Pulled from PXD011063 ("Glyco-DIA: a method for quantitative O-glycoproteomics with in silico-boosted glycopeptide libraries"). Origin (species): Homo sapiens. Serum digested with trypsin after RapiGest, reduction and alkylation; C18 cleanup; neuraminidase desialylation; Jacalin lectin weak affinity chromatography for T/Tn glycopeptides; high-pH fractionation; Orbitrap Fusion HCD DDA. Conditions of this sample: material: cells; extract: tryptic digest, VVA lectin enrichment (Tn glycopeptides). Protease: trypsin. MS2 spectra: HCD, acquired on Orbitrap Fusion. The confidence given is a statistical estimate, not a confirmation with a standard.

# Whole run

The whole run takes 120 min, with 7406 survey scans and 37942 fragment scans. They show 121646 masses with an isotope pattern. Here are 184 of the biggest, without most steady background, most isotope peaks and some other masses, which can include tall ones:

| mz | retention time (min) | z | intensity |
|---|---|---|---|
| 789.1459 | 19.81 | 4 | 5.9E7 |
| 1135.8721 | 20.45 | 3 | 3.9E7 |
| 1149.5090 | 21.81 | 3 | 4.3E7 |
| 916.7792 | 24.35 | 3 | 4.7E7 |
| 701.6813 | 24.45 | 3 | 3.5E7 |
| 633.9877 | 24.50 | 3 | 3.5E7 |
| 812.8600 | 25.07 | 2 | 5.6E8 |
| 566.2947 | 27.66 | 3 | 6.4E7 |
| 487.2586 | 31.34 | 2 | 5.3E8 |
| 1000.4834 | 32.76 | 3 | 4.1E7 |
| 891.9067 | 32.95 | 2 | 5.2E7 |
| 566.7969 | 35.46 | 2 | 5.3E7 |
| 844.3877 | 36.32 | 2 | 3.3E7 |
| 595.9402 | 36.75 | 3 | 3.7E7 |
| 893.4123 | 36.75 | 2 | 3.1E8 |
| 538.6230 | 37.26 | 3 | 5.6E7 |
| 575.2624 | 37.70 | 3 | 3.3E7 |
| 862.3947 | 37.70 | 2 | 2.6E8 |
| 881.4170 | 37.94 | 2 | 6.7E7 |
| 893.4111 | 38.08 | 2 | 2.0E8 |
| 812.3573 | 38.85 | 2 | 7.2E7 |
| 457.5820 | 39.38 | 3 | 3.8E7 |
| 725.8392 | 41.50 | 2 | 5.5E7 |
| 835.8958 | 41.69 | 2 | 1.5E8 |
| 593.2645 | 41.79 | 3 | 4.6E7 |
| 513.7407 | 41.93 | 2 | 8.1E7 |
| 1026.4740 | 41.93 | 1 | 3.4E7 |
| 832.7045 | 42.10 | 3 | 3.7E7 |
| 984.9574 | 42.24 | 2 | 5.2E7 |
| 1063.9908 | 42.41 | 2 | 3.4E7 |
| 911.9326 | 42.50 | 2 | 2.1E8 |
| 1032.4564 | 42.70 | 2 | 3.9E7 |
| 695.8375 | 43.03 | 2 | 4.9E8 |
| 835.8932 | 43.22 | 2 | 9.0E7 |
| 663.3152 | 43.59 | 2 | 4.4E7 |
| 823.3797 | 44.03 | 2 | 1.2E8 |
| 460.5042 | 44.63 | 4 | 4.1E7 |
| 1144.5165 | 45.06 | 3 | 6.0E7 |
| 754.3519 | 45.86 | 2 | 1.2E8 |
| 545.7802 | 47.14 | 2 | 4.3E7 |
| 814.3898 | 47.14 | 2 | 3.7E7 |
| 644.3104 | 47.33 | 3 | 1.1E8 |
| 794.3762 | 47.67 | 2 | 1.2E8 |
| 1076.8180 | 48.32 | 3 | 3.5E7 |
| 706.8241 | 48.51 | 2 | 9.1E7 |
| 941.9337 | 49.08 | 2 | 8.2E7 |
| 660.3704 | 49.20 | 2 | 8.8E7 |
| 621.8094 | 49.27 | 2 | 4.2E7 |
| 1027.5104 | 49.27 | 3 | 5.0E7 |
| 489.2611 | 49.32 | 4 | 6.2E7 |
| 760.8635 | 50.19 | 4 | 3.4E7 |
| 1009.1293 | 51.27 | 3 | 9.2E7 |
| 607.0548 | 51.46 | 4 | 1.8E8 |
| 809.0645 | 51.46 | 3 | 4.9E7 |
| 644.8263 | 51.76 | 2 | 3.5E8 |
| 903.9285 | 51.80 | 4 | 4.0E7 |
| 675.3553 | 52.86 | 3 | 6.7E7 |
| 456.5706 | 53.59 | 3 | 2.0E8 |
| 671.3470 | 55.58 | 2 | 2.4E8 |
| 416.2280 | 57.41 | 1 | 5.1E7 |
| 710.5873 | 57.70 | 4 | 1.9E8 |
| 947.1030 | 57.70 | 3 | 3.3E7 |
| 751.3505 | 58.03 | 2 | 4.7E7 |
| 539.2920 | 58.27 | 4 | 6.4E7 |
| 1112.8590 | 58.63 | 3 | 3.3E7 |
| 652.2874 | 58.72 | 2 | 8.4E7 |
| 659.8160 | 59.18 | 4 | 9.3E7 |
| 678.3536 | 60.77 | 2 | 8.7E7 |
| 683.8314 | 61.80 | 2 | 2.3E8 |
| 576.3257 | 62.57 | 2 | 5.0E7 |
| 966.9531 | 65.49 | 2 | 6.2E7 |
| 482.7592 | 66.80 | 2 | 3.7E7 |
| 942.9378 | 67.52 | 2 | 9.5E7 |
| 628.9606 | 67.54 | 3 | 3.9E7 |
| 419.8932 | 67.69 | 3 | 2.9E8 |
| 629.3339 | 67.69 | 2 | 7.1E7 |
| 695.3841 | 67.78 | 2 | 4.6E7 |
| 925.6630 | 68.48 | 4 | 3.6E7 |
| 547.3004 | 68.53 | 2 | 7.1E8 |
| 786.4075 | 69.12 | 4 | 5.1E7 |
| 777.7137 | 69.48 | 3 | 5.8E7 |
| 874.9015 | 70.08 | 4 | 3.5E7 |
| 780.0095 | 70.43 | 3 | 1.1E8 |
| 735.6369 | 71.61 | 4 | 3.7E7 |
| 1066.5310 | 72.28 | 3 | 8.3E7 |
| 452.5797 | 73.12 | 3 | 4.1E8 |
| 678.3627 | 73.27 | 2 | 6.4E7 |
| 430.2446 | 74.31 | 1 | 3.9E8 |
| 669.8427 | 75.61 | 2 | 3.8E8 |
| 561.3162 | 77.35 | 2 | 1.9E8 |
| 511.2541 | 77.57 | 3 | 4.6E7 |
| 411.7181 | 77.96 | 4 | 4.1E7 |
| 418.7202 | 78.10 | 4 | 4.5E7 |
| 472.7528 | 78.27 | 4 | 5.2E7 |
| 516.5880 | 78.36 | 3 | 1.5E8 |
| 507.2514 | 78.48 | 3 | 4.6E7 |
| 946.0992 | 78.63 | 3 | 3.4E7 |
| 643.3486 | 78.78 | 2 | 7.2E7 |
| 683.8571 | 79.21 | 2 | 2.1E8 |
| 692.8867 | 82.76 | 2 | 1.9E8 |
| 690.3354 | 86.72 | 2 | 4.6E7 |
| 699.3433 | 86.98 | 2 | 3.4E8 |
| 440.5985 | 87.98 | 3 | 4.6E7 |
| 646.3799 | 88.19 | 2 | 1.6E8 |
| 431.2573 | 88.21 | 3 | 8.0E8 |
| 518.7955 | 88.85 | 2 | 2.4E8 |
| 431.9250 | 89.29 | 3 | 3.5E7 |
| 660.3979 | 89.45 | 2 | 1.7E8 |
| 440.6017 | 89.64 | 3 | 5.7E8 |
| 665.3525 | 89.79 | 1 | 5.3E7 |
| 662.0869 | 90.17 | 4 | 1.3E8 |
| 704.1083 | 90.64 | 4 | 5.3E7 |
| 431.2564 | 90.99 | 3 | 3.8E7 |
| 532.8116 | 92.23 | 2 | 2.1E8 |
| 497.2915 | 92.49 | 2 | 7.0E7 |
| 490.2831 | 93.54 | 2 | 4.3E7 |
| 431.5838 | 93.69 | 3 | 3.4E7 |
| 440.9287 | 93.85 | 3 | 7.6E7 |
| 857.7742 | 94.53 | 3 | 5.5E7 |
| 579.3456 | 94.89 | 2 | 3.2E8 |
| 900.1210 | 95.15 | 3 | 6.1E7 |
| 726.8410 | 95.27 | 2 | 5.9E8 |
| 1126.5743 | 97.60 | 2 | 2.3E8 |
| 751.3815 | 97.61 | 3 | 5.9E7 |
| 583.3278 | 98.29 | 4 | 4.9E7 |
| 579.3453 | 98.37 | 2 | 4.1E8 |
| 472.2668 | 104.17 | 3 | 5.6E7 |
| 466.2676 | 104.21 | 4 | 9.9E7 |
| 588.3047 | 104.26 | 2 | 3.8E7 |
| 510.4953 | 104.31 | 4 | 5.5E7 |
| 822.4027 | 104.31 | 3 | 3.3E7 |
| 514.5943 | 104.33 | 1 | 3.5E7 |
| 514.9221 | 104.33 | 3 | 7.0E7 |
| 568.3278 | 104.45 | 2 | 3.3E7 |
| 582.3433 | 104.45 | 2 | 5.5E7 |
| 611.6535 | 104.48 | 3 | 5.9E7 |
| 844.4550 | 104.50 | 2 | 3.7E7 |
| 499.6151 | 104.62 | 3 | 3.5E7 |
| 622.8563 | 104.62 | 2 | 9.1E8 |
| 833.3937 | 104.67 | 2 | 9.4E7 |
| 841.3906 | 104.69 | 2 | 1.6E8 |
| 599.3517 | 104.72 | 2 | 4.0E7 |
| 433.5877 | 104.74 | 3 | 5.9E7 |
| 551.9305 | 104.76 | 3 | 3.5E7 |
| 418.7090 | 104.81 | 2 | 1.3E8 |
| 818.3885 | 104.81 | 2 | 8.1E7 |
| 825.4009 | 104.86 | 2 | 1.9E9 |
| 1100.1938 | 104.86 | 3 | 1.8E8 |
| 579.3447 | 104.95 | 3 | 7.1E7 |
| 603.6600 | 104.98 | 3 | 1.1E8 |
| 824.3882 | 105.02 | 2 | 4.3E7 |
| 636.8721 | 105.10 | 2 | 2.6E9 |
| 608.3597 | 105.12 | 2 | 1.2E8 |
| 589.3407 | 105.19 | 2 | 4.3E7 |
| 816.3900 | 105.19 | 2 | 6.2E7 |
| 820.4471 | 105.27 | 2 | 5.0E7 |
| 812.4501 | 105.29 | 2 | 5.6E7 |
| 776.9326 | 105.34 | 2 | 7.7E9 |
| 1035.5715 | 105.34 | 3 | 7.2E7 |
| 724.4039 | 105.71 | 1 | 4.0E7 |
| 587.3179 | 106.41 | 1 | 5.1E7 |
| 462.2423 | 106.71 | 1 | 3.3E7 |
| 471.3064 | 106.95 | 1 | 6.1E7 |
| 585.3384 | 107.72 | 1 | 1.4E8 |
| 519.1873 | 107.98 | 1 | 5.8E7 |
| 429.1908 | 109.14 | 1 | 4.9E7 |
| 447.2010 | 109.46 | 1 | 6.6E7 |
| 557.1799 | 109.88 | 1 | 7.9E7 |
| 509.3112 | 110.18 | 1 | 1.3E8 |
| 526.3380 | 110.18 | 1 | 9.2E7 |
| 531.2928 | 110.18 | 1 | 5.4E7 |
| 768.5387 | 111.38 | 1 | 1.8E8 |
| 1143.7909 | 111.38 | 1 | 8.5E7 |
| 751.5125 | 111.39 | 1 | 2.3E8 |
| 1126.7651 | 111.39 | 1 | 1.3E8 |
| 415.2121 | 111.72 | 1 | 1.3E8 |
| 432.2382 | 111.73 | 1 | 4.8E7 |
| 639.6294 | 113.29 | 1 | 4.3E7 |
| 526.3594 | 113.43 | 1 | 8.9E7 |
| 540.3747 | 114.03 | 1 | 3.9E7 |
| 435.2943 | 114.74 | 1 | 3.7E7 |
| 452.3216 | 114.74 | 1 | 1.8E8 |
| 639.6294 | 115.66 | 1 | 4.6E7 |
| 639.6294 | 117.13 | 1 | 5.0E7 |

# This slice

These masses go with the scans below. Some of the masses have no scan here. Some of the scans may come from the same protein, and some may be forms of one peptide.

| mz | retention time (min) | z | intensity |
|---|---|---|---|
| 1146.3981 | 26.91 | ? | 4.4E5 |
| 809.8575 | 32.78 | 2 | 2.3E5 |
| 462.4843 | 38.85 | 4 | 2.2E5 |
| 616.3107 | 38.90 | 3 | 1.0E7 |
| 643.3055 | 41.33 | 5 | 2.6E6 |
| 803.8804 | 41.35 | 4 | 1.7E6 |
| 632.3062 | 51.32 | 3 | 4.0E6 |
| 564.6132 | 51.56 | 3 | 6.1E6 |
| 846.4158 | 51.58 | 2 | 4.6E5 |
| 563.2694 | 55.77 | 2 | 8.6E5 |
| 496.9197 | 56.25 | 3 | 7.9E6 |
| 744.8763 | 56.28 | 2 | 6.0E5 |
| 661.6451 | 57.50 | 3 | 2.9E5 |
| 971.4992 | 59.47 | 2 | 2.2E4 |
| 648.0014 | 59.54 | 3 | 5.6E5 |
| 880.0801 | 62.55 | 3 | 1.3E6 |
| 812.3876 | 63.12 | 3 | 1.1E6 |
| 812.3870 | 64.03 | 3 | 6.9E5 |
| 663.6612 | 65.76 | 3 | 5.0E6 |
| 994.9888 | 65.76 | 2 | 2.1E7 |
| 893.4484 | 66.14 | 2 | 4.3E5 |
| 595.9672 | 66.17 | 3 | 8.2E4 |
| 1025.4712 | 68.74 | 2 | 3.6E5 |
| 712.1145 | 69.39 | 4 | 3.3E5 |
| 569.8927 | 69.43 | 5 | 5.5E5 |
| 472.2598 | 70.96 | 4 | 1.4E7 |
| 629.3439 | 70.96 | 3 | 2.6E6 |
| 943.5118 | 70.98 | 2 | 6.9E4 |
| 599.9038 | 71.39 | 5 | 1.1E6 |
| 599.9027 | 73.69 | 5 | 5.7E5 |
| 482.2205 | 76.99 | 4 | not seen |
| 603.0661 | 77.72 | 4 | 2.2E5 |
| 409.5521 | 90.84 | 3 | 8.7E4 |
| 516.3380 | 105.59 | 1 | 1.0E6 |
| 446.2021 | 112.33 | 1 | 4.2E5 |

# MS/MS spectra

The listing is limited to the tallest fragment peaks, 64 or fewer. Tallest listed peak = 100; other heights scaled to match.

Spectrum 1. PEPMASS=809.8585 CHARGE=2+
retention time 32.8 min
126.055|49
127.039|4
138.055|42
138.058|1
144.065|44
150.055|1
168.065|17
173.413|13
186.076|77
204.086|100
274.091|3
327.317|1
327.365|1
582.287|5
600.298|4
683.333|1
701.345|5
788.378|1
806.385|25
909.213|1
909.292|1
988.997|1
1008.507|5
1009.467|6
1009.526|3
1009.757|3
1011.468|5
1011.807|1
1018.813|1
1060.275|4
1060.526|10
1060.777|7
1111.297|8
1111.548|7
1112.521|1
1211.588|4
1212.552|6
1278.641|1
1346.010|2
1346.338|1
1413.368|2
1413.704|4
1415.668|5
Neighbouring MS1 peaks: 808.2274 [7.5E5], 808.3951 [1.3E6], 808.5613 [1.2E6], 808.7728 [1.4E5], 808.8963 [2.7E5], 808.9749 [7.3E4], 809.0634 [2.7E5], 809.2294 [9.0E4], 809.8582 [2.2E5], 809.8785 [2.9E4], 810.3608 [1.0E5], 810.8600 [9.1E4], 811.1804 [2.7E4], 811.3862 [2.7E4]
Best hit: unidentified

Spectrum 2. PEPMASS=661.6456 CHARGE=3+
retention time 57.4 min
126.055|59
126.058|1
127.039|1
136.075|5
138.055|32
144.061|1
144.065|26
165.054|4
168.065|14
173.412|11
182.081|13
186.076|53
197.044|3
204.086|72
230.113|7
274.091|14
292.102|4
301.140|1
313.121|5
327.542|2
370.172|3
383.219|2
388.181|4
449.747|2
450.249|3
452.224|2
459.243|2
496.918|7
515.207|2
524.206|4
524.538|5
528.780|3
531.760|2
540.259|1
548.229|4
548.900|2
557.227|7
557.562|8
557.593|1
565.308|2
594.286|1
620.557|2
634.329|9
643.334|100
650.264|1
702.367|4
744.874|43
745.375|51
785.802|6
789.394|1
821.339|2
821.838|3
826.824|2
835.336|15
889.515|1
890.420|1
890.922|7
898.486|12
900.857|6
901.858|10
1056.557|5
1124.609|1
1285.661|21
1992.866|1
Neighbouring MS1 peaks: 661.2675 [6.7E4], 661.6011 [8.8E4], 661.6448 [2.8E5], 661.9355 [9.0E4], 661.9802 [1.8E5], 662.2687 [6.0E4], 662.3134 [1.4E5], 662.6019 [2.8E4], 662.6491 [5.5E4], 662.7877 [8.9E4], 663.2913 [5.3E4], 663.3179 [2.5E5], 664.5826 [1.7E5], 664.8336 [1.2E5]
Best hit: TQGTPVHLNYR and O-linked sugar of composition HexNAc2NeuAc1 (+697.254 Da), position not fixed by the fragments
Match probability: 0.90
Ion assignments:
* 136.075 = imm. Y
* 138.055 = ox HexNAc fragment
* 144.065 = ox HexNAc fragment
* 168.065 = ox HexNAc-2H2O
* 186.076 = ox HexNAc-H2O
* 204.086 = ox HexNAc
* 230.113 = b2
* 274.091 = ox NeuAc-H2O
* 292.102 = ox NeuAc
* 370.172 = b4-H2O
* 388.181 = b4
* 449.747 = y7++
* 452.224 = y3
* 496.918 = Y1+++
* 528.780 = y9++
* 565.308 = y4
* 643.334 = Y0++
* 702.367 = y5
* 744.874 = Y1++
* 745.375 = Y1++ 13C
* 898.486 = y7
* 1056.557 = y9
* 1285.661 = Y0

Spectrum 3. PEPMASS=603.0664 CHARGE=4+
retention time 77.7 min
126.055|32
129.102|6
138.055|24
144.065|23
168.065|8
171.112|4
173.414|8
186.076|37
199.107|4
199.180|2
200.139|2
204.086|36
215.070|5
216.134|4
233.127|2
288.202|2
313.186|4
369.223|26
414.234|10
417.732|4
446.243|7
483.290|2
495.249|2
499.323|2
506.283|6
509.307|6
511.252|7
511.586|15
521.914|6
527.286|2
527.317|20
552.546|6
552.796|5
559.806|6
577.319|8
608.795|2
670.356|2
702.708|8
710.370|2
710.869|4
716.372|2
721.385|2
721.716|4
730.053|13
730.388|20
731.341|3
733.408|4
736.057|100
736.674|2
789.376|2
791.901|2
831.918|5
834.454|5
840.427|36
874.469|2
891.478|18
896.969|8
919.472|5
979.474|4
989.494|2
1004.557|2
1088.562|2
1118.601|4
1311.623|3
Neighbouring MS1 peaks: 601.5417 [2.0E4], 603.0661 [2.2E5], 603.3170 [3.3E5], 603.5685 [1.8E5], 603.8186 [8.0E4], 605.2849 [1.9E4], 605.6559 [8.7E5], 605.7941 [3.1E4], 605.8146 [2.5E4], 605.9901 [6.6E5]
Best hit: TPSKIPYSDVNIGTGVAHPPR plus O-linked sugar of composition HexNAc1 (+203.079 Da), site not determined
Match probability: 0.90
Ion assignments:
* 138.055 = ox HexNAc fragment
* 144.065 = ox HexNAc fragment
* 168.065 = ox HexNAc-2H2O
* 171.112 = a2
* 186.076 = ox HexNAc-H2O
* 199.107 = b2
* 204.086 = ox HexNAc
* 216.134 = int(SK)
* 313.186 = int(PSK)
* 369.223 = y3
* 414.234 = b4
* 417.732 = y8++
* 446.243 = y9++
* 495.249 = b9++
* 499.323 = a5
* 506.283 = y4
* 509.307 = b5-H2O
* 527.317 = b5
* 559.806 = y11++
* 577.319 = y5
* 710.370 = y14++
* 733.408 = y7
* 736.057 = Y0+++
* 791.901 = y15++
* 831.918 = y16-NH3++
* 834.454 = y8
* 840.427 = y16++
* 874.469 = b8
* 891.478 = y9
* 896.969 = y17++
* 919.472 = b18++
* 989.494 = b9
* 1004.557 = y10
* 1088.562 = b10
* 1118.601 = y11

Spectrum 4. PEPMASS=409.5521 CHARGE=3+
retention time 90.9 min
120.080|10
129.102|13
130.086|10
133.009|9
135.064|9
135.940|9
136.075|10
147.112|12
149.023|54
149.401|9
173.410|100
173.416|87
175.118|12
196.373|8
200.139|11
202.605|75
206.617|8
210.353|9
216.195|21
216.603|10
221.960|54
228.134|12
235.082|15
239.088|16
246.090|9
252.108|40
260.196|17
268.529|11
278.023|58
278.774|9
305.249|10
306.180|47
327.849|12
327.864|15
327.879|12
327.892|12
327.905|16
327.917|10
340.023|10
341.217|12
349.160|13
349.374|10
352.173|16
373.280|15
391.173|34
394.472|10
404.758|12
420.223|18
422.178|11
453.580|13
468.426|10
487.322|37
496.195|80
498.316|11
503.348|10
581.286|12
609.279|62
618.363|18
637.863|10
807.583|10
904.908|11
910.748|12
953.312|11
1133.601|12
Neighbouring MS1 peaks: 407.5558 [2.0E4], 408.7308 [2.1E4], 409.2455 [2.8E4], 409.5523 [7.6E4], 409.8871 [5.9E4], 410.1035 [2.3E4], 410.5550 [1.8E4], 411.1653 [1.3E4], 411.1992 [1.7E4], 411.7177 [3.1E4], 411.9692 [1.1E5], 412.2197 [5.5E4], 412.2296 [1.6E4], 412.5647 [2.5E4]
Best hit: NHPM[Oxidation]LMNLLK
Match probability: 0.99
Ion assignments:
* 129.102 = y1-H2O
* 130.086 = y1-NH3
* 147.112 = y1
* 235.082 = b2-NH3
* 252.108 = b2
* 260.196 = y2
* 341.217 = int(NLL)
* 349.160 = b3
* 373.280 = y3
* 487.322 = y4
* 496.195 = b4
* 581.286 = a5
* 609.279 = b5
* 618.363 = y5

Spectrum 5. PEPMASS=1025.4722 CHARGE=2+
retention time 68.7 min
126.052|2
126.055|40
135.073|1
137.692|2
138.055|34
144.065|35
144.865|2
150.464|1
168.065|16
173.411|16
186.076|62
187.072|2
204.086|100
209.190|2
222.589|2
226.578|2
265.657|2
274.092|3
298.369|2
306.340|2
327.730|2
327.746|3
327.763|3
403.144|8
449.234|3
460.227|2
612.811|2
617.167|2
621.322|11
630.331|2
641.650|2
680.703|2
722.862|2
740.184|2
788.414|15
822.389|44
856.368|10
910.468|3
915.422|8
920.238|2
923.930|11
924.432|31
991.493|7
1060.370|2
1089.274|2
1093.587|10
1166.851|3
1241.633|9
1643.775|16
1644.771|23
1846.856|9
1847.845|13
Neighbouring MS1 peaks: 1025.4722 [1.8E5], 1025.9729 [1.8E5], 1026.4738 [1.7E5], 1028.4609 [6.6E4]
Best hit: no confident match

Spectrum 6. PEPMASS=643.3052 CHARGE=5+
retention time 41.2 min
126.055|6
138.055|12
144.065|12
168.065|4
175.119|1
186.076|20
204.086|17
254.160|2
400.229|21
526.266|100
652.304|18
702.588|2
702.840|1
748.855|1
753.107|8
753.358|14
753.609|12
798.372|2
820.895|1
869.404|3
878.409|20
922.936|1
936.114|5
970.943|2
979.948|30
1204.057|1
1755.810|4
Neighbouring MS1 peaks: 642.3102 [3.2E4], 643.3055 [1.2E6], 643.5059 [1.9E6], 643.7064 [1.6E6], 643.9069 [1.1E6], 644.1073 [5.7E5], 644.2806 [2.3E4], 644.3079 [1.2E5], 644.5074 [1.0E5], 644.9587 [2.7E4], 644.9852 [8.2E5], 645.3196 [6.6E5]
Best hit: unidentified

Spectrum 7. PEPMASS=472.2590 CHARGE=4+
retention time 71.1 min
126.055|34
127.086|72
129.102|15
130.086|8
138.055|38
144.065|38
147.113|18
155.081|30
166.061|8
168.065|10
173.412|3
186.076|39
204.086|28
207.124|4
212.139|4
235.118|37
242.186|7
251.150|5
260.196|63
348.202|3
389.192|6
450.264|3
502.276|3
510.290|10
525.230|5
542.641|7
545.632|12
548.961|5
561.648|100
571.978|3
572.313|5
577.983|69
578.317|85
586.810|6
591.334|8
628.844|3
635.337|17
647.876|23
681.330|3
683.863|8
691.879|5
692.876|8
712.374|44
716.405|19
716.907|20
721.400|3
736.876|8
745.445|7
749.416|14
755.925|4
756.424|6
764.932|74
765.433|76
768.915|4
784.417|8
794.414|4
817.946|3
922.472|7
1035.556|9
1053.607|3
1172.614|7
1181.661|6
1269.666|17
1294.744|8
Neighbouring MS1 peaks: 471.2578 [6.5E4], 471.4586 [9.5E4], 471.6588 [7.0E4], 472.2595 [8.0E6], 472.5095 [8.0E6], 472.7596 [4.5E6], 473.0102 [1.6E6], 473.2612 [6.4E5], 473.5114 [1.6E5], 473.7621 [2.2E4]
Best hit: GPPHLQIRPPS[Glycan:O-HexNAc1]QDLK
Match probability: 0.90
Ion assignments:
* 127.086 = a2
* 129.102 = y1-H2O
* 130.086 = y1-NH3
* 138.055 = ox HexNAc fragment
* 144.065 = ox HexNAc fragment
* 147.113 = y1
* 155.081 = b2
* 168.065 = ox HexNAc-2H2O
* 186.076 = ox HexNAc-H2O
* 204.086 = ox HexNAc
* 207.124 = int(PH-CO)
* 235.118 = int(PH)
* 242.186 = y2-H2O
* 251.150 = int(HL)
* 260.196 = y2
* 348.202 = int(PHL)
* 389.192 = b4
* 450.264 = b8++
* 502.276 = b5
* 510.290 = y13+++
* 525.230 = int(PPSQD)
* 542.641 = y14+++
* 561.648 = Y0+++
* 591.334 = y10++
* 647.876 = y11++
* 712.374 = b13++
* 716.405 = y12++
* 716.907 = y12++ 13C
* 745.445 = int(PHLQIR)
* 755.925 = y13-H2O++
* 756.424 = y13-NH3++
* 764.932 = y13++
* 765.433 = y13++ 13C
* 768.915 = b14++
* 784.417 = y7
* 1053.607 = y9
* 1181.661 = y10
* 1294.744 = y11

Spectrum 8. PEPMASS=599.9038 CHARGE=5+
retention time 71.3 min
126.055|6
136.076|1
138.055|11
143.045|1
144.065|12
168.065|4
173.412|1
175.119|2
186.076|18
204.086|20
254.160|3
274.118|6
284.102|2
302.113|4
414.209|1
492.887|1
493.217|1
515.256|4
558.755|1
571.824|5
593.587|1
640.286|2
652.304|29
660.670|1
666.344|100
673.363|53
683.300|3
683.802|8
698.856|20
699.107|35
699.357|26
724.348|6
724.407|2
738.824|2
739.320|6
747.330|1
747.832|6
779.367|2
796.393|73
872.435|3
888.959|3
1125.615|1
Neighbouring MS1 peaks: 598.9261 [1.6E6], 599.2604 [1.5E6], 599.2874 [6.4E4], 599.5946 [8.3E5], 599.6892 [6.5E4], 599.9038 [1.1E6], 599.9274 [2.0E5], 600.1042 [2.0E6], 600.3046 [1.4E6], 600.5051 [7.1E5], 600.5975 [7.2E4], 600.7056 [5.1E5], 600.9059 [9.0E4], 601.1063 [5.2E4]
Best hit: no reliable match

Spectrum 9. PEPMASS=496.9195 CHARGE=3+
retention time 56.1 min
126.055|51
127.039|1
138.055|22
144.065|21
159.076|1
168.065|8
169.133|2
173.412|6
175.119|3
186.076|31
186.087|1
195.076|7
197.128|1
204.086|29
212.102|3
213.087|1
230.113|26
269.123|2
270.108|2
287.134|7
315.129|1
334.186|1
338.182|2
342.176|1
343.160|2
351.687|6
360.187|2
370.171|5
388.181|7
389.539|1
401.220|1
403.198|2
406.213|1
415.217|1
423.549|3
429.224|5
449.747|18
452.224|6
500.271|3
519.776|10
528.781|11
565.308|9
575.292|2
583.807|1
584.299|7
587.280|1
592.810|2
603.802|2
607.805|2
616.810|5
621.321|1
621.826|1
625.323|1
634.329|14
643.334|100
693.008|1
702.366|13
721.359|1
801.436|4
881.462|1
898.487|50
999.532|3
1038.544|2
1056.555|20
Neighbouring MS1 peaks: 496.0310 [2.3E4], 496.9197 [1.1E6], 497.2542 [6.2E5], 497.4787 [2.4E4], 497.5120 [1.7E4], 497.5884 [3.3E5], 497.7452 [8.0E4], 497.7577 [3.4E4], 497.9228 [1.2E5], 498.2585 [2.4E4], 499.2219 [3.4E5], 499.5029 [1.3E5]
Best hit: TQGTPVHLNYR with O-linked sugar of composition HexNAc1 (+203.079 Da); the site is not settled
Match probability: 0.90
Ion assignments:
* 138.055 = ox HexNAc fragment
* 144.065 = ox HexNAc fragment
* 159.076 = int(GT)
* 168.065 = ox HexNAc-2H2O
* 169.133 = int(PV-CO)
* 175.119 = y1
* 186.076 = ox HexNAc-H2O
* 186.087 = int(QG)
* 197.128 = int(PV)
* 204.086 = ox HexNAc
* 212.102 = b2-H2O
* 213.087 = b2-NH3
* 230.113 = b2
* 269.123 = b3-H2O
* 270.108 = b3-NH3
* 287.134 = b3
* 334.186 = int(PVH)
* 338.182 = y2
* 351.687 = y5++
* 360.187 = a4
* 370.171 = b4-H2O
* 388.181 = b4
* 401.220 = y6++
* 429.224 = Y0+++
* 449.747 = y7++
* 452.224 = y3
* 500.271 = y8++
* 519.776 = y9-H2O++
* 528.781 = y9++
* 565.308 = y4
* 583.807 = y10-H2O++
* 584.299 = b6
* 592.810 = y10++
* 643.334 = Y0++
* 702.366 = y5
* 721.359 = b7
* 801.436 = y6
* 881.462 = y7-NH3
* 898.487 = y7
* 999.532 = y8
* 1038.544 = y9-H2O
* 1056.555 = y9

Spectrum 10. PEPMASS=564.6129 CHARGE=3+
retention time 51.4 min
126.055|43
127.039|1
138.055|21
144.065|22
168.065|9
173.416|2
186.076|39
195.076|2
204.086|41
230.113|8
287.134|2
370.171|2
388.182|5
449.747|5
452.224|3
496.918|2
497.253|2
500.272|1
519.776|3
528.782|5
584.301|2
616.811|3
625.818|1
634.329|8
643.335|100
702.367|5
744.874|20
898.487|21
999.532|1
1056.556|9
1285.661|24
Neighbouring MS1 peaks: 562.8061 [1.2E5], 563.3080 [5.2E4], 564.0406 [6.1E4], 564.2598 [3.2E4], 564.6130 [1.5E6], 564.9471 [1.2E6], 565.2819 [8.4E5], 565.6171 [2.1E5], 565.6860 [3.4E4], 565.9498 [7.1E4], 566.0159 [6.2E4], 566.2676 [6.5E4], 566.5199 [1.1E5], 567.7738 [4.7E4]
Best hit: TQGTPVHLNYR and O-linked sugar of composition HexNAc2 (+406.159 Da), position not fixed by the fragments
Match probability: 0.90
Ion assignments:
* 138.055 = ox HexNAc fragment
* 144.065 = ox HexNAc fragment
* 168.065 = ox HexNAc-2H2O
* 186.076 = ox HexNAc-H2O
* 204.086 = ox HexNAc
* 230.113 = b2
* 287.134 = b3
* 370.171 = b4-H2O
* 388.182 = b4
* 449.747 = y7++
* 452.224 = y3
* 496.918 = Y1+++
* 497.253 = Y1+++ 13C
* 500.272 = y8++
* 519.776 = y9-H2O++
* 528.782 = y9++
* 584.301 = b6
* 643.335 = Y0++
* 702.367 = y5
* 744.874 = Y1++
* 898.487 = y7
* 999.532 = y8
* 1056.556 = y9
* 1285.661 = Y0

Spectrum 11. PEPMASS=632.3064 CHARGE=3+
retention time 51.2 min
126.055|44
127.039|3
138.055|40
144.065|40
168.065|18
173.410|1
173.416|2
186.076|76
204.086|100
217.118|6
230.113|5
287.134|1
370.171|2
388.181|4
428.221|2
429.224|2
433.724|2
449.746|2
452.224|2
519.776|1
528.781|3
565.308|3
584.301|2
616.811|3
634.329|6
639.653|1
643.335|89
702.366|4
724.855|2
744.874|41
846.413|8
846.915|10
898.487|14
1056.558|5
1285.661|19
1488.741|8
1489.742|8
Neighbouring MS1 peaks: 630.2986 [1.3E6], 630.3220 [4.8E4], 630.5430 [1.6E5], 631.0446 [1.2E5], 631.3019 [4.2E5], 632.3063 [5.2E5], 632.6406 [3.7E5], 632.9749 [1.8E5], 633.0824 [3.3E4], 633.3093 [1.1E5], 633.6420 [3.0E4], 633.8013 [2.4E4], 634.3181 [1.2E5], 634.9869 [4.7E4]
Best hit: TQGTPVHLNYR plus O-linked sugar of composition HexNAc3 (+609.238 Da), site not determined
Match probability: 0.90
Ion assignments:
* 138.055 = ox HexNAc fragment
* 144.065 = ox HexNAc fragment
* 168.065 = ox HexNAc-2H2O
* 186.076 = ox HexNAc-H2O
* 204.086 = ox HexNAc
* 230.113 = b2
* 287.134 = b3
* 370.171 = b4-H2O
* 388.181 = b4
* 429.224 = Y0+++
* 449.746 = y7++
* 452.224 = y3
* 519.776 = y9-H2O++
* 528.781 = y9++
* 565.308 = y4
* 584.301 = b6
* 643.335 = Y0++
* 702.366 = y5
* 744.874 = Y1++
* 898.487 = y7
* 1056.558 = y9
* 1285.661 = Y0
* 1488.741 = Y1
* 1489.742 = Y1 13C

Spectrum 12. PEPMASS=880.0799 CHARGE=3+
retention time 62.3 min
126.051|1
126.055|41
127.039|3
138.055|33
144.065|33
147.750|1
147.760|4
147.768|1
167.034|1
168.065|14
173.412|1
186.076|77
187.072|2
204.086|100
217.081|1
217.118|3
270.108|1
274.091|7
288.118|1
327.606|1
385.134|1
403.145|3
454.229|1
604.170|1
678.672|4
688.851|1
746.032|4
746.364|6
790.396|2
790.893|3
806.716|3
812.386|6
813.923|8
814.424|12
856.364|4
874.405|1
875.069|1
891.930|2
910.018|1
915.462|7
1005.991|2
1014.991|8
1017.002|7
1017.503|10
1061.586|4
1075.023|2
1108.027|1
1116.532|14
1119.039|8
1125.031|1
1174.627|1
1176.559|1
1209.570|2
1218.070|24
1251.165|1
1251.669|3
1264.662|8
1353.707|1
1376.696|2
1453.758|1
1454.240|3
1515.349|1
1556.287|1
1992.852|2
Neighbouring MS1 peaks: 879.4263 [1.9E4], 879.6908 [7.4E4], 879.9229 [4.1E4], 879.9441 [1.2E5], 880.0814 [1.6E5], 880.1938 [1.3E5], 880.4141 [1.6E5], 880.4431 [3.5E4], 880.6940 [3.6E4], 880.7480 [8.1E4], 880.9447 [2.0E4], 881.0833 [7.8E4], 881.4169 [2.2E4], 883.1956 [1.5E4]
Best hit: no peptide assigned

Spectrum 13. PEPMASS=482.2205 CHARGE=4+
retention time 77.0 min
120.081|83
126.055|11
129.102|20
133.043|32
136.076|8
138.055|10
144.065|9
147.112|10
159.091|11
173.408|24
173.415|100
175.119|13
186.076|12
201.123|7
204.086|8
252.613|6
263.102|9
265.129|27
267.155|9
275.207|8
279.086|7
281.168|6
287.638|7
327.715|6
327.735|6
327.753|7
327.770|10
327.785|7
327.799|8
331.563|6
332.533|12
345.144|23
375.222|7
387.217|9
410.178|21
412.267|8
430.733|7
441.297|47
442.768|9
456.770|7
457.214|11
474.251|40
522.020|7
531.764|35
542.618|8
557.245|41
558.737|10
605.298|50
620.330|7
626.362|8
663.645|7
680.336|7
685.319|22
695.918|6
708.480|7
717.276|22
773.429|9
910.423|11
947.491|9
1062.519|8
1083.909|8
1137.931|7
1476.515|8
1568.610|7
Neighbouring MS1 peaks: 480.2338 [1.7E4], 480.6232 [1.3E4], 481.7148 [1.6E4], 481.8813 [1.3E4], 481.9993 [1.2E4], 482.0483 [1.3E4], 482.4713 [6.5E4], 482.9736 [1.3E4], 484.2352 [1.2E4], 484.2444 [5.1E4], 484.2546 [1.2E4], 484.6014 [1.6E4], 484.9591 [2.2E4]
Best hit: GHGTGFC[Carbamidomethyl]FDSSFDVHKK
Match probability: 0.99
Ion assignments:
* 120.081 = imm. F
* 129.102 = y1-H2O
* 133.043 = imm. C(cam)
* 147.112 = y1
* 263.102 = int(FD)
* 275.207 = y2
* 387.217 = y6++
* 410.178 = b5
* 412.267 = y3
* 430.733 = y7++
* 457.214 = y11+++
* 474.251 = y8++
* 531.764 = y9++
* 557.245 = b6
* 605.298 = y10++
* 626.362 = y5
* 685.319 = y11++
* 717.276 = b7
* 773.429 = y6
* 947.491 = y8
* 1062.519 = y9

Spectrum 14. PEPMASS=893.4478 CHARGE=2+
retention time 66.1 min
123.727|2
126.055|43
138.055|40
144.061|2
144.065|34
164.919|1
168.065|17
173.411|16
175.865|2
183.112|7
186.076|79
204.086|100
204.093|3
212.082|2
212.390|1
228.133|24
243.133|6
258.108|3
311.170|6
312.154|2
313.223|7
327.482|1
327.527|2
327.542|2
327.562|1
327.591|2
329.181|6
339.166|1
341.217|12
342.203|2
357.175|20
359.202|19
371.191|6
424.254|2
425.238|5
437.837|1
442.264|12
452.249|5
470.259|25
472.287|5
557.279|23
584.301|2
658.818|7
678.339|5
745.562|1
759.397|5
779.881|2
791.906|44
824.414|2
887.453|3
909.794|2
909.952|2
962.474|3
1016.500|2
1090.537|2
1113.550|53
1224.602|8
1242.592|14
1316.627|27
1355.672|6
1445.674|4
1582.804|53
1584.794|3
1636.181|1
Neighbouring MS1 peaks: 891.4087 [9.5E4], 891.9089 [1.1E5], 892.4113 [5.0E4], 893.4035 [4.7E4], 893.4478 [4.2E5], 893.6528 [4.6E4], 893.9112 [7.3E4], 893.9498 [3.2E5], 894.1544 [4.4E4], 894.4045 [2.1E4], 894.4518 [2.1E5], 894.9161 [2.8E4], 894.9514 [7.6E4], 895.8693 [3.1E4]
Best hit: GAVIEPEQGTELPSR, carrying O-linked sugar of composition HexNAc1 (+203.079 Da) at an undetermined site
Match probability: 0.90
Ion assignments:
* 138.055 = ox HexNAc fragment
* 144.065 = ox HexNAc fragment
* 168.065 = ox HexNAc-2H2O
* 186.076 = ox HexNAc-H2O
* 204.086 = ox HexNAc
* 228.133 = b3
* 243.133 = int(IE)
* 258.108 = int(EQ)
* 313.223 = a4
* 341.217 = b4
* 342.203 = int(VIE)
* 359.202 = y3
* 442.264 = a5
* 452.249 = b5-H2O
* 470.259 = b5
* 472.287 = y4
* 557.279 = y10++
* 584.301 = y5-NH3
* 678.339 = y12++
* 759.397 = y7
* 791.906 = Y0++
* 824.414 = b8
* 887.453 = y8
* 1016.500 = y9
* 1113.550 = y10
* 1224.602 = b12
* 1242.592 = y11
* 1355.672 = y12
* 1582.804 = Y0

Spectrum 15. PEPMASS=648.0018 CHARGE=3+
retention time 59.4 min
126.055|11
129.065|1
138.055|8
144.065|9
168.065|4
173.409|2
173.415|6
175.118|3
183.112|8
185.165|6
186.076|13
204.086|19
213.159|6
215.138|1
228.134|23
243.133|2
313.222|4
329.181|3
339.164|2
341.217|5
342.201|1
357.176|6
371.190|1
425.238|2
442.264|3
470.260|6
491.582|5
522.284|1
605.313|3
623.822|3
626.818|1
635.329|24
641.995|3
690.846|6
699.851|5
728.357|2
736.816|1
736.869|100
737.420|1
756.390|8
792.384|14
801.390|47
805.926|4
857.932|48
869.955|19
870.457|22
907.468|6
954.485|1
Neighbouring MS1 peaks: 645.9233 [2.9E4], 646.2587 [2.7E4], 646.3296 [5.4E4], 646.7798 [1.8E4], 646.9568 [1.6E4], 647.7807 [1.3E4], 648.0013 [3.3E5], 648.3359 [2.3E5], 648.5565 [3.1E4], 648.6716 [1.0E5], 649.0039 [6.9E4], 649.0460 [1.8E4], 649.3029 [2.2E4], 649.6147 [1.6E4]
Best hit: GAVIEPEQGTELPSRR, carrying O-linked sugar of composition HexNAc1 (+203.079 Da) at an undetermined site
Match probability: 0.90
Ion assignments:
* 129.065 = b2
* 138.055 = ox HexNAc fragment
* 144.065 = ox HexNAc fragment
* 168.065 = ox HexNAc-2H2O
* 175.118 = y1
* 186.076 = ox HexNAc-H2O
* 204.086 = ox HexNAc
* 228.134 = b3
* 313.222 = a4
* 341.217 = b4
* 342.201 = int(VIE)
* 442.264 = a5
* 470.260 = b5
* 522.284 = y9++
* 626.818 = y11-NH3++
* 635.329 = y11++
* 690.846 = y12-H2O++
* 699.851 = y12++
* 756.390 = y13++
* 805.926 = y14++
* 869.955 = Y0++
* 870.457 = Y0++ 13C

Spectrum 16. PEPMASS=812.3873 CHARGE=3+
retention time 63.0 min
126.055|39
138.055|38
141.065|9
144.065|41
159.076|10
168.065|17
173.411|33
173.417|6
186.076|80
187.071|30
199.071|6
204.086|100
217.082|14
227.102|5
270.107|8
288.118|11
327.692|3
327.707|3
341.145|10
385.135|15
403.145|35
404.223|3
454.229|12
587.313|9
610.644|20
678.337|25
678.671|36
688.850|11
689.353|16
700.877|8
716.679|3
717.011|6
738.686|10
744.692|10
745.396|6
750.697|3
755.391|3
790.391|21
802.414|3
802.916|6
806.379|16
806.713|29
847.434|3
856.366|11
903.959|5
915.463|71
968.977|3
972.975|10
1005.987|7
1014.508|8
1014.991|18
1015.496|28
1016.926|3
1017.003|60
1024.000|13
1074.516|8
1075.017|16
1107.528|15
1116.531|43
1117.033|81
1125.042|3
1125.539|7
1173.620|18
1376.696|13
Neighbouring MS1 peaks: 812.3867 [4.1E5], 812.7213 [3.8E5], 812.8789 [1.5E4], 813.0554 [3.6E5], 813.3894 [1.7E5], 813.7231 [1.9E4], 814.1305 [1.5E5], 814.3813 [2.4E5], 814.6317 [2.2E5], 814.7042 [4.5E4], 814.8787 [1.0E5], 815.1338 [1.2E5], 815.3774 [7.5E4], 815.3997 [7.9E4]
Best hit: none found

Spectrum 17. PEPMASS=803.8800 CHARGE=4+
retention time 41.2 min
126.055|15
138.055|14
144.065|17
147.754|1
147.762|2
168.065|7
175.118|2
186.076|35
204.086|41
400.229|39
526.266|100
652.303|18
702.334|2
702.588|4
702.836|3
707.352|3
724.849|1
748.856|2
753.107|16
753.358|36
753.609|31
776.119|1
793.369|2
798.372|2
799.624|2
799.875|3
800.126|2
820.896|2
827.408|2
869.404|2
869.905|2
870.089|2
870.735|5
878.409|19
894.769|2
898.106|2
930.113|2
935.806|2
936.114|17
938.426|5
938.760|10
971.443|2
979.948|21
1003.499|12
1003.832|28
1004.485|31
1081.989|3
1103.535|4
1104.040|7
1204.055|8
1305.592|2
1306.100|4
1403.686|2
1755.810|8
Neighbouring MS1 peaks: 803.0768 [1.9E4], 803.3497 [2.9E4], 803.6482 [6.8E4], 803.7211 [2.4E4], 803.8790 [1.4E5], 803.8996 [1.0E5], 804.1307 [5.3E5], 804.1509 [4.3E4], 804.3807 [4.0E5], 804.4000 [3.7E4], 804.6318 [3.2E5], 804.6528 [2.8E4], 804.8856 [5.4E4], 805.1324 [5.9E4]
Best hit: no confident match

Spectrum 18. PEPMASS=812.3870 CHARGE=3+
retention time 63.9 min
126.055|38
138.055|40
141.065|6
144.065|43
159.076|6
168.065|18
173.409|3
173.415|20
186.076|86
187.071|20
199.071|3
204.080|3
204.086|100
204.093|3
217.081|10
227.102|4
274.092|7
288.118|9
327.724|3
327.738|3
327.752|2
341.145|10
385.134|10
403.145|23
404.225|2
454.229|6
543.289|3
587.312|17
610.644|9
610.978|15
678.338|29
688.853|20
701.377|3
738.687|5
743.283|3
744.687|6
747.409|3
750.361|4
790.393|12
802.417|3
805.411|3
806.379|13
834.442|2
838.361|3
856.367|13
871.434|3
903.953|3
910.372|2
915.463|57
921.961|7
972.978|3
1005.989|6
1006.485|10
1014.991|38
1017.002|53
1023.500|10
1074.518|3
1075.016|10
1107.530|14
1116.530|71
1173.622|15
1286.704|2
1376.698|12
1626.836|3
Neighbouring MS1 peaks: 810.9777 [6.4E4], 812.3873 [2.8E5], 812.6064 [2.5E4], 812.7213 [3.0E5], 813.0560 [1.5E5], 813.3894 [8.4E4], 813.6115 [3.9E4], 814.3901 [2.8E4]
Best hit: ADTDPENLPEISSQKTQR, carrying O-linked sugar of composition HexNAc2 (+406.159 Da) at an undetermined site
Match probability: 0.90
Ion assignments:
* 138.055 = ox HexNAc fragment
* 144.065 = ox HexNAc fragment
* 159.076 = a2
* 168.065 = ox HexNAc-2H2O
* 186.076 = ox HexNAc-H2O
* 187.071 = b2
* 199.071 = int(DT-H2O)
* 204.086 = ox HexNAc
* 217.081 = int(DT)
* 227.102 = int(PE)
* 288.118 = b3
* 341.145 = int(PEN)
* 385.134 = b4-H2O
* 403.145 = b4
* 404.225 = y3
* 454.229 = int(PENL)
* 587.312 = y10++
* 743.283 = b7
* 744.687 = Y1+++
* 747.409 = y6
* 805.411 = y14-NH3++
* 834.442 = y7
* 838.361 = b8-H2O
* 856.367 = b8
* 871.434 = y15++
* 921.961 = y16++
* 1014.991 = Y0++
* 1116.530 = Y1++
* 1173.622 = y10
* 1286.704 = y11
* 1626.836 = y14

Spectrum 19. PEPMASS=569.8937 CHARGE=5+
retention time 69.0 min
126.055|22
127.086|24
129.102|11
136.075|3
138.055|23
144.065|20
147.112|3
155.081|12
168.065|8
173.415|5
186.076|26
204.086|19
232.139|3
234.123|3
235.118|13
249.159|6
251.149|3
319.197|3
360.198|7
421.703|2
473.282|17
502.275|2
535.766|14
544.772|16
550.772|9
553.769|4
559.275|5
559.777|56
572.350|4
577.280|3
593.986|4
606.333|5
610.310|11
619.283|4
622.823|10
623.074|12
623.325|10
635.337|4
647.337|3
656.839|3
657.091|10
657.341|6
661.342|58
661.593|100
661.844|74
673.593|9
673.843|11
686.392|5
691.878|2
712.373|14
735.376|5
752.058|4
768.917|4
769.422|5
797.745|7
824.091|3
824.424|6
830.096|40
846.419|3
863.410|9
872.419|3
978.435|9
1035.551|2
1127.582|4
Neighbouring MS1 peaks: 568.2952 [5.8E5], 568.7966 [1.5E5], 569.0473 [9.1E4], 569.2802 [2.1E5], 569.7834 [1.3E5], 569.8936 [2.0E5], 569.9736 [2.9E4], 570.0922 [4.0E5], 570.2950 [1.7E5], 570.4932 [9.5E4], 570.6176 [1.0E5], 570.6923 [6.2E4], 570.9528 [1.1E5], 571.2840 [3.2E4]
Best hit: GPPHLQIRPPSQDLKDGTQEEATK plus O-linked sugar of composition HexNAc1 (+203.079 Da), site not determined
Match probability: 0.90
Ion assignments:
* 127.086 = a2
* 129.102 = y1-H2O
* 138.055 = ox HexNAc fragment
* 144.065 = ox HexNAc fragment
* 147.112 = y1
* 155.081 = b2
* 168.065 = ox HexNAc-2H2O
* 186.076 = ox HexNAc-H2O
* 204.086 = ox HexNAc
* 234.123 = b3-H2O
* 235.118 = int(PH)
* 251.149 = int(HL)
* 319.197 = y3
* 502.275 = b5
* 553.769 = y10++
* 559.275 = y5-H2O
* 577.280 = y5
* 593.986 = b16+++
* 610.310 = y11++
* 661.342 = Y0++++
* 661.593 = Y0++++ 13C
* 661.844 = Y0++++ 13C2
* 686.392 = int(PPHLQI)
* 712.373 = b13++
* 752.058 = y20+++
* 768.917 = b14++
* 769.422 = b14++ 13C
* 797.745 = y21+++
* 830.096 = y22+++
* 863.410 = y8
* 872.419 = y16++
* 978.435 = y9
* 1127.582 = y20++

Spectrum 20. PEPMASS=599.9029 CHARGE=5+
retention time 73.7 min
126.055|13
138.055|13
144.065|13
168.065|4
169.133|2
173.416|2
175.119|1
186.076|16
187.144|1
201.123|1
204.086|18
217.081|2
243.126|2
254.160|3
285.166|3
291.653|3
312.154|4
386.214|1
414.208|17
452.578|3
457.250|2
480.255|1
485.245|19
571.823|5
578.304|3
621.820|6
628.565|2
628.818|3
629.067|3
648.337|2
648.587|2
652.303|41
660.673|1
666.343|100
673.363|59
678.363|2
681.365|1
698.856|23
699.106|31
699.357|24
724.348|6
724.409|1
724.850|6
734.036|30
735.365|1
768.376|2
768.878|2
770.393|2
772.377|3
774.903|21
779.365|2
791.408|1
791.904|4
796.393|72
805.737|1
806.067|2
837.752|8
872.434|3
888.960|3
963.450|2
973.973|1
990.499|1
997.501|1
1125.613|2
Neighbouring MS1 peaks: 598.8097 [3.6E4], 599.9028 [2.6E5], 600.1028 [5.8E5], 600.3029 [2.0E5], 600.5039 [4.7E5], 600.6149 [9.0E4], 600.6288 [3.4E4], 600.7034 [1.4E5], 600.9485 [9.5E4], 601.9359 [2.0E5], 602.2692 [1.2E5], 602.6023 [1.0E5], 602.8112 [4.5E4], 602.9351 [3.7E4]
Best hit: no confident match

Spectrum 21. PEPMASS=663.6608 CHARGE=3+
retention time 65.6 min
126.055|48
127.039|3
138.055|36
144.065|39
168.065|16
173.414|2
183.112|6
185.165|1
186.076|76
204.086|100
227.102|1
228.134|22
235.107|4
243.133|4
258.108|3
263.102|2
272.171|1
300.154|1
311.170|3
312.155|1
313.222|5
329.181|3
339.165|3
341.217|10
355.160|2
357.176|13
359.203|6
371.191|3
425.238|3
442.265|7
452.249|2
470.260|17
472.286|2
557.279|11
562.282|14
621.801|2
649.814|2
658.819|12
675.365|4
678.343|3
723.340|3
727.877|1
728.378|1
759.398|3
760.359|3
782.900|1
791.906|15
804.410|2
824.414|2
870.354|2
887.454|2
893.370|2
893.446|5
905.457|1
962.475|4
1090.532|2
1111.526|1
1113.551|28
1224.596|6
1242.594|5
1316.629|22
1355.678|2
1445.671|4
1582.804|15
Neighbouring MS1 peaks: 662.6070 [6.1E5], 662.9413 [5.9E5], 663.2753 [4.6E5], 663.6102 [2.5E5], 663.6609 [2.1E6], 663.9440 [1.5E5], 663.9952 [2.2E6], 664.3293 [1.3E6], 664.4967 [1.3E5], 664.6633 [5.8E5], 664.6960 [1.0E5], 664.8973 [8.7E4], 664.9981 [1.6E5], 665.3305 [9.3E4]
Best hit: GAVIEPEQGTELPSR with O-linked sugar of composition HexNAc2 (+406.159 Da) (unlocalised)
Match probability: 0.90
Ion assignments:
* 138.055 = ox HexNAc fragment
* 144.065 = ox HexNAc fragment
* 168.065 = ox HexNAc-2H2O
* 186.076 = ox HexNAc-H2O
* 204.086 = ox HexNAc
* 227.102 = int(EP)
* 228.134 = b3
* 243.133 = int(IE)
* 258.108 = int(EQ)
* 313.222 = a4
* 341.217 = b4
* 355.160 = int(PEQ)
* 359.203 = y3
* 442.265 = a5
* 452.249 = b5-H2O
* 470.260 = b5
* 472.286 = y4
* 557.279 = y10++
* 621.801 = y11++
* 678.343 = y12++
* 727.877 = y13++
* 728.378 = y13++ 13C
* 759.398 = y7
* 791.906 = Y0++
* 824.414 = b8
* 887.454 = y8
* 893.446 = Y1++
* 1111.526 = b11
* 1113.551 = y10
* 1242.594 = y11
* 1355.678 = y12
* 1582.804 = Y0

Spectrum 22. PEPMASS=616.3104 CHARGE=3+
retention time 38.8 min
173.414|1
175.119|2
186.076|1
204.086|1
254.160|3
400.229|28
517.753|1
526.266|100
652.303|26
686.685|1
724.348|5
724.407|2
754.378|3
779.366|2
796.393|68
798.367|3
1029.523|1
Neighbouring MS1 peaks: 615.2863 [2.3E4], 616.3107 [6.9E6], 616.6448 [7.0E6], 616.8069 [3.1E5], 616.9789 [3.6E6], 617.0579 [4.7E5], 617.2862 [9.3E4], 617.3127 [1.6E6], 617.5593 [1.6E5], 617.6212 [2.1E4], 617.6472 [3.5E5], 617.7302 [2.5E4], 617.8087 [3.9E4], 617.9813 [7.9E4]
Best hit: RQEAPVDPRPEGDPQR
Match probability: 0.90
Ion assignments:
* 175.119 = y1
* 254.160 = int(PR)
* 400.229 = y3
* 517.753 = y9-NH3++
* 526.266 = y9++
* 652.303 = int(PRPEGD)
* 724.348 = b13++
* 779.366 = b7-NH3
* 796.393 = b7
* 798.367 = y7

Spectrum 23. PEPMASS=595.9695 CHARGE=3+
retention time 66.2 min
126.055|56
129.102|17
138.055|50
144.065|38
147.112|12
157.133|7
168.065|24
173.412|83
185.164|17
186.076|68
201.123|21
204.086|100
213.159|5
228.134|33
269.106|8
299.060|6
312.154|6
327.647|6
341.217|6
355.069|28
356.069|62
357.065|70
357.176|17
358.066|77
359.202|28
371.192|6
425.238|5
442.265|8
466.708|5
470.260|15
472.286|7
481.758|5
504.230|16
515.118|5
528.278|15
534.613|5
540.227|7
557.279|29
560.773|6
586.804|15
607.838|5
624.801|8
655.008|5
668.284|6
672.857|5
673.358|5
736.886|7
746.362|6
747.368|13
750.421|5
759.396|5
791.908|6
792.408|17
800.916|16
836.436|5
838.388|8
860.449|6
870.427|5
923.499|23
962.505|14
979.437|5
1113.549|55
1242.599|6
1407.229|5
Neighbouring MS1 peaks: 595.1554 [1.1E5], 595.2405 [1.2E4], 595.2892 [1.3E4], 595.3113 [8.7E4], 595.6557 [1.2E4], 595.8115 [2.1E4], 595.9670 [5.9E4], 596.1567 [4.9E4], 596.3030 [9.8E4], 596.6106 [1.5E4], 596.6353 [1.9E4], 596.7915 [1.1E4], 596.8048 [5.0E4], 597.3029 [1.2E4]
Best hit: GAVIEPEQGTELPSR and O-linked sugar of composition HexNAc1 (+203.079 Da), position not fixed by the fragments
Match probability: 0.90
Ion assignments:
* 138.055 = ox HexNAc fragment
* 144.065 = ox HexNAc fragment
* 168.065 = ox HexNAc-2H2O
* 185.164 = int(VI-CO)
* 186.076 = ox HexNAc-H2O
* 204.086 = ox HexNAc
* 213.159 = int(VI)
* 228.134 = b3
* 341.217 = b4
* 359.202 = y3
* 442.265 = a5
* 470.260 = b5
* 472.286 = y4
* 528.278 = Y0+++
* 557.279 = y10++
* 759.396 = y7
* 791.908 = Y0++
* 870.427 = y8-NH3
* 1113.549 = y10
* 1242.599 = y11

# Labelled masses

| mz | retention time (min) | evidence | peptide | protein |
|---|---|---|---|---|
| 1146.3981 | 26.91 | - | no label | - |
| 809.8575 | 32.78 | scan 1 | no label | - |
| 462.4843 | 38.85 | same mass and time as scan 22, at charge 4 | RQEAPVDPRPEGDPQR | MAN1B1 |
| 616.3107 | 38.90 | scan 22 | RQEAPVDPRPEGDPQR | MAN1B1 |
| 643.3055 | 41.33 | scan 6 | no label | - |
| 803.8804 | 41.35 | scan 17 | no label | - |
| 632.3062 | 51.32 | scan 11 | TQGTPVHLNYR + O-linked sugar of composition HexNAc3 (+609.238 Da) (site open) | MAN1B1 |
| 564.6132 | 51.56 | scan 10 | TQGTPVHLNYR, carrying O-linked sugar of composition HexNAc2 (+406.159 Da) at an undetermined site | MAN1B1 |
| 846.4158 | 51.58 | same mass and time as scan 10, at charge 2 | TQGTPVHLNYR, carrying O-linked sugar of composition HexNAc2 (+406.159 Da) at an undetermined site | MAN1B1 |
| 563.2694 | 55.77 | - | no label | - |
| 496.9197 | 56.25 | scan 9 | TQGTPVHLNYR + O-linked sugar of composition HexNAc1 (+203.079 Da) (site open) | MAN1B1 |
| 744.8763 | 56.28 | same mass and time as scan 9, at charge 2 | TQGTPVHLNYR and O-linked sugar of composition HexNAc1 (+203.079 Da), position not fixed by the fragments | MAN1B1 |
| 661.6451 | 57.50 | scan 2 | TQGTPVHLNYR plus O-linked sugar of composition HexNAc2NeuAc1 (+697.254 Da), site not determined | MAN1B1 |
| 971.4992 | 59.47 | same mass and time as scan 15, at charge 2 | GAVIEPEQGTELPSRR + O-linked sugar of composition HexNAc1 (+203.079 Da) (site open) | MAN1B1 |
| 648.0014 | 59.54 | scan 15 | GAVIEPEQGTELPSRR + O-linked sugar of composition HexNAc1 (+203.079 Da) (site open) | MAN1B1 |
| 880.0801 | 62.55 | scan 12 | no label | - |
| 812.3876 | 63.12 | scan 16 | no label | - |
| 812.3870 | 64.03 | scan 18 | ADTDPENLPEISSQKTQR plus O-linked sugar of composition HexNAc2 (+406.159 Da), site not determined | MAN1B1 |
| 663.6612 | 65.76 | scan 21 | GAVIEPEQGTELPSR plus O-linked sugar of composition HexNAc2 (+406.159 Da), site not determined | MAN1B1 |
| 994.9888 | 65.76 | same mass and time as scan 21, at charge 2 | GAVIEPEQGTELPSR, carrying O-linked sugar of composition HexNAc2 (+406.159 Da) at an undetermined site | MAN1B1 |
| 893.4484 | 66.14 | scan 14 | GAVIEPEQGTELPSR and O-linked sugar of composition HexNAc1 (+203.079 Da), position not fixed by the fragments | MAN1B1 |
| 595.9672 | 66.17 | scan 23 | GAVIEPEQGTELPSR with O-linked sugar of composition HexNAc1 (+203.079 Da) (unlocalised) | MAN1B1 |
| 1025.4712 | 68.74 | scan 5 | no label | - |
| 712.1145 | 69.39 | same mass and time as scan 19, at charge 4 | GPPHLQIRPPSQDLKDGTQEEATK and O-linked sugar of composition HexNAc1 (+203.079 Da), position not fixed by the fragments | MAN1B1 |
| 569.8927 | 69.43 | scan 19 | GPPHLQIRPPSQDLKDGTQEEATK, carrying O-linked sugar of composition HexNAc1 (+203.079 Da) at an undetermined site | MAN1B1 |
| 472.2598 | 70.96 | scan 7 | GPPHLQIRPPS[Glycan:O-HexNAc1]QDLK | MAN1B1 |
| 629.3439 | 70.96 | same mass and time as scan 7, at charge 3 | GPPHLQIRPPS[Glycan:O-HexNAc1]QDLK | MAN1B1 |
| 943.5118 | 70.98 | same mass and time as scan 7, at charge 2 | GPPHLQIRPPS[Glycan:O-HexNAc1]QDLK | MAN1B1 |
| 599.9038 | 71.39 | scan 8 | no label | - |
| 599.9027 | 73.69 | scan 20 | no label | - |
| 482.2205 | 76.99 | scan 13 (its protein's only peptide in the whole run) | GHGTGFC[Carbamidomethyl]FDSSFDVHKK | TAX1BP1 (rests on one peptide) |
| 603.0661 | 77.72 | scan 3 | TPSKIPYSDVNIGTGVAHPPR with O-linked sugar of composition HexNAc1 (+203.079 Da) (unlocalised) | MAN1B1 |
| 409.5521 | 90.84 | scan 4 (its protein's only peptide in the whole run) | NHPM[Oxidation]LMNLLK | MED1 (rests on one peptide) |
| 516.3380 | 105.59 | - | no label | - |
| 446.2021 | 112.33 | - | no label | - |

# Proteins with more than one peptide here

- Scans 2, 3, 7, 9, 10, 11, 14, 15, 18, 19, 21, 22 and 23: 8 peptides of Endoplasmic reticulum mannosyl-oligosaccharide 1,2-alpha-mannosidase (MAN1B1, Q9UKM7). These scans cover residues 142-159, 164-203, 210-225, 239-249 and 368-388 of its 699 residues.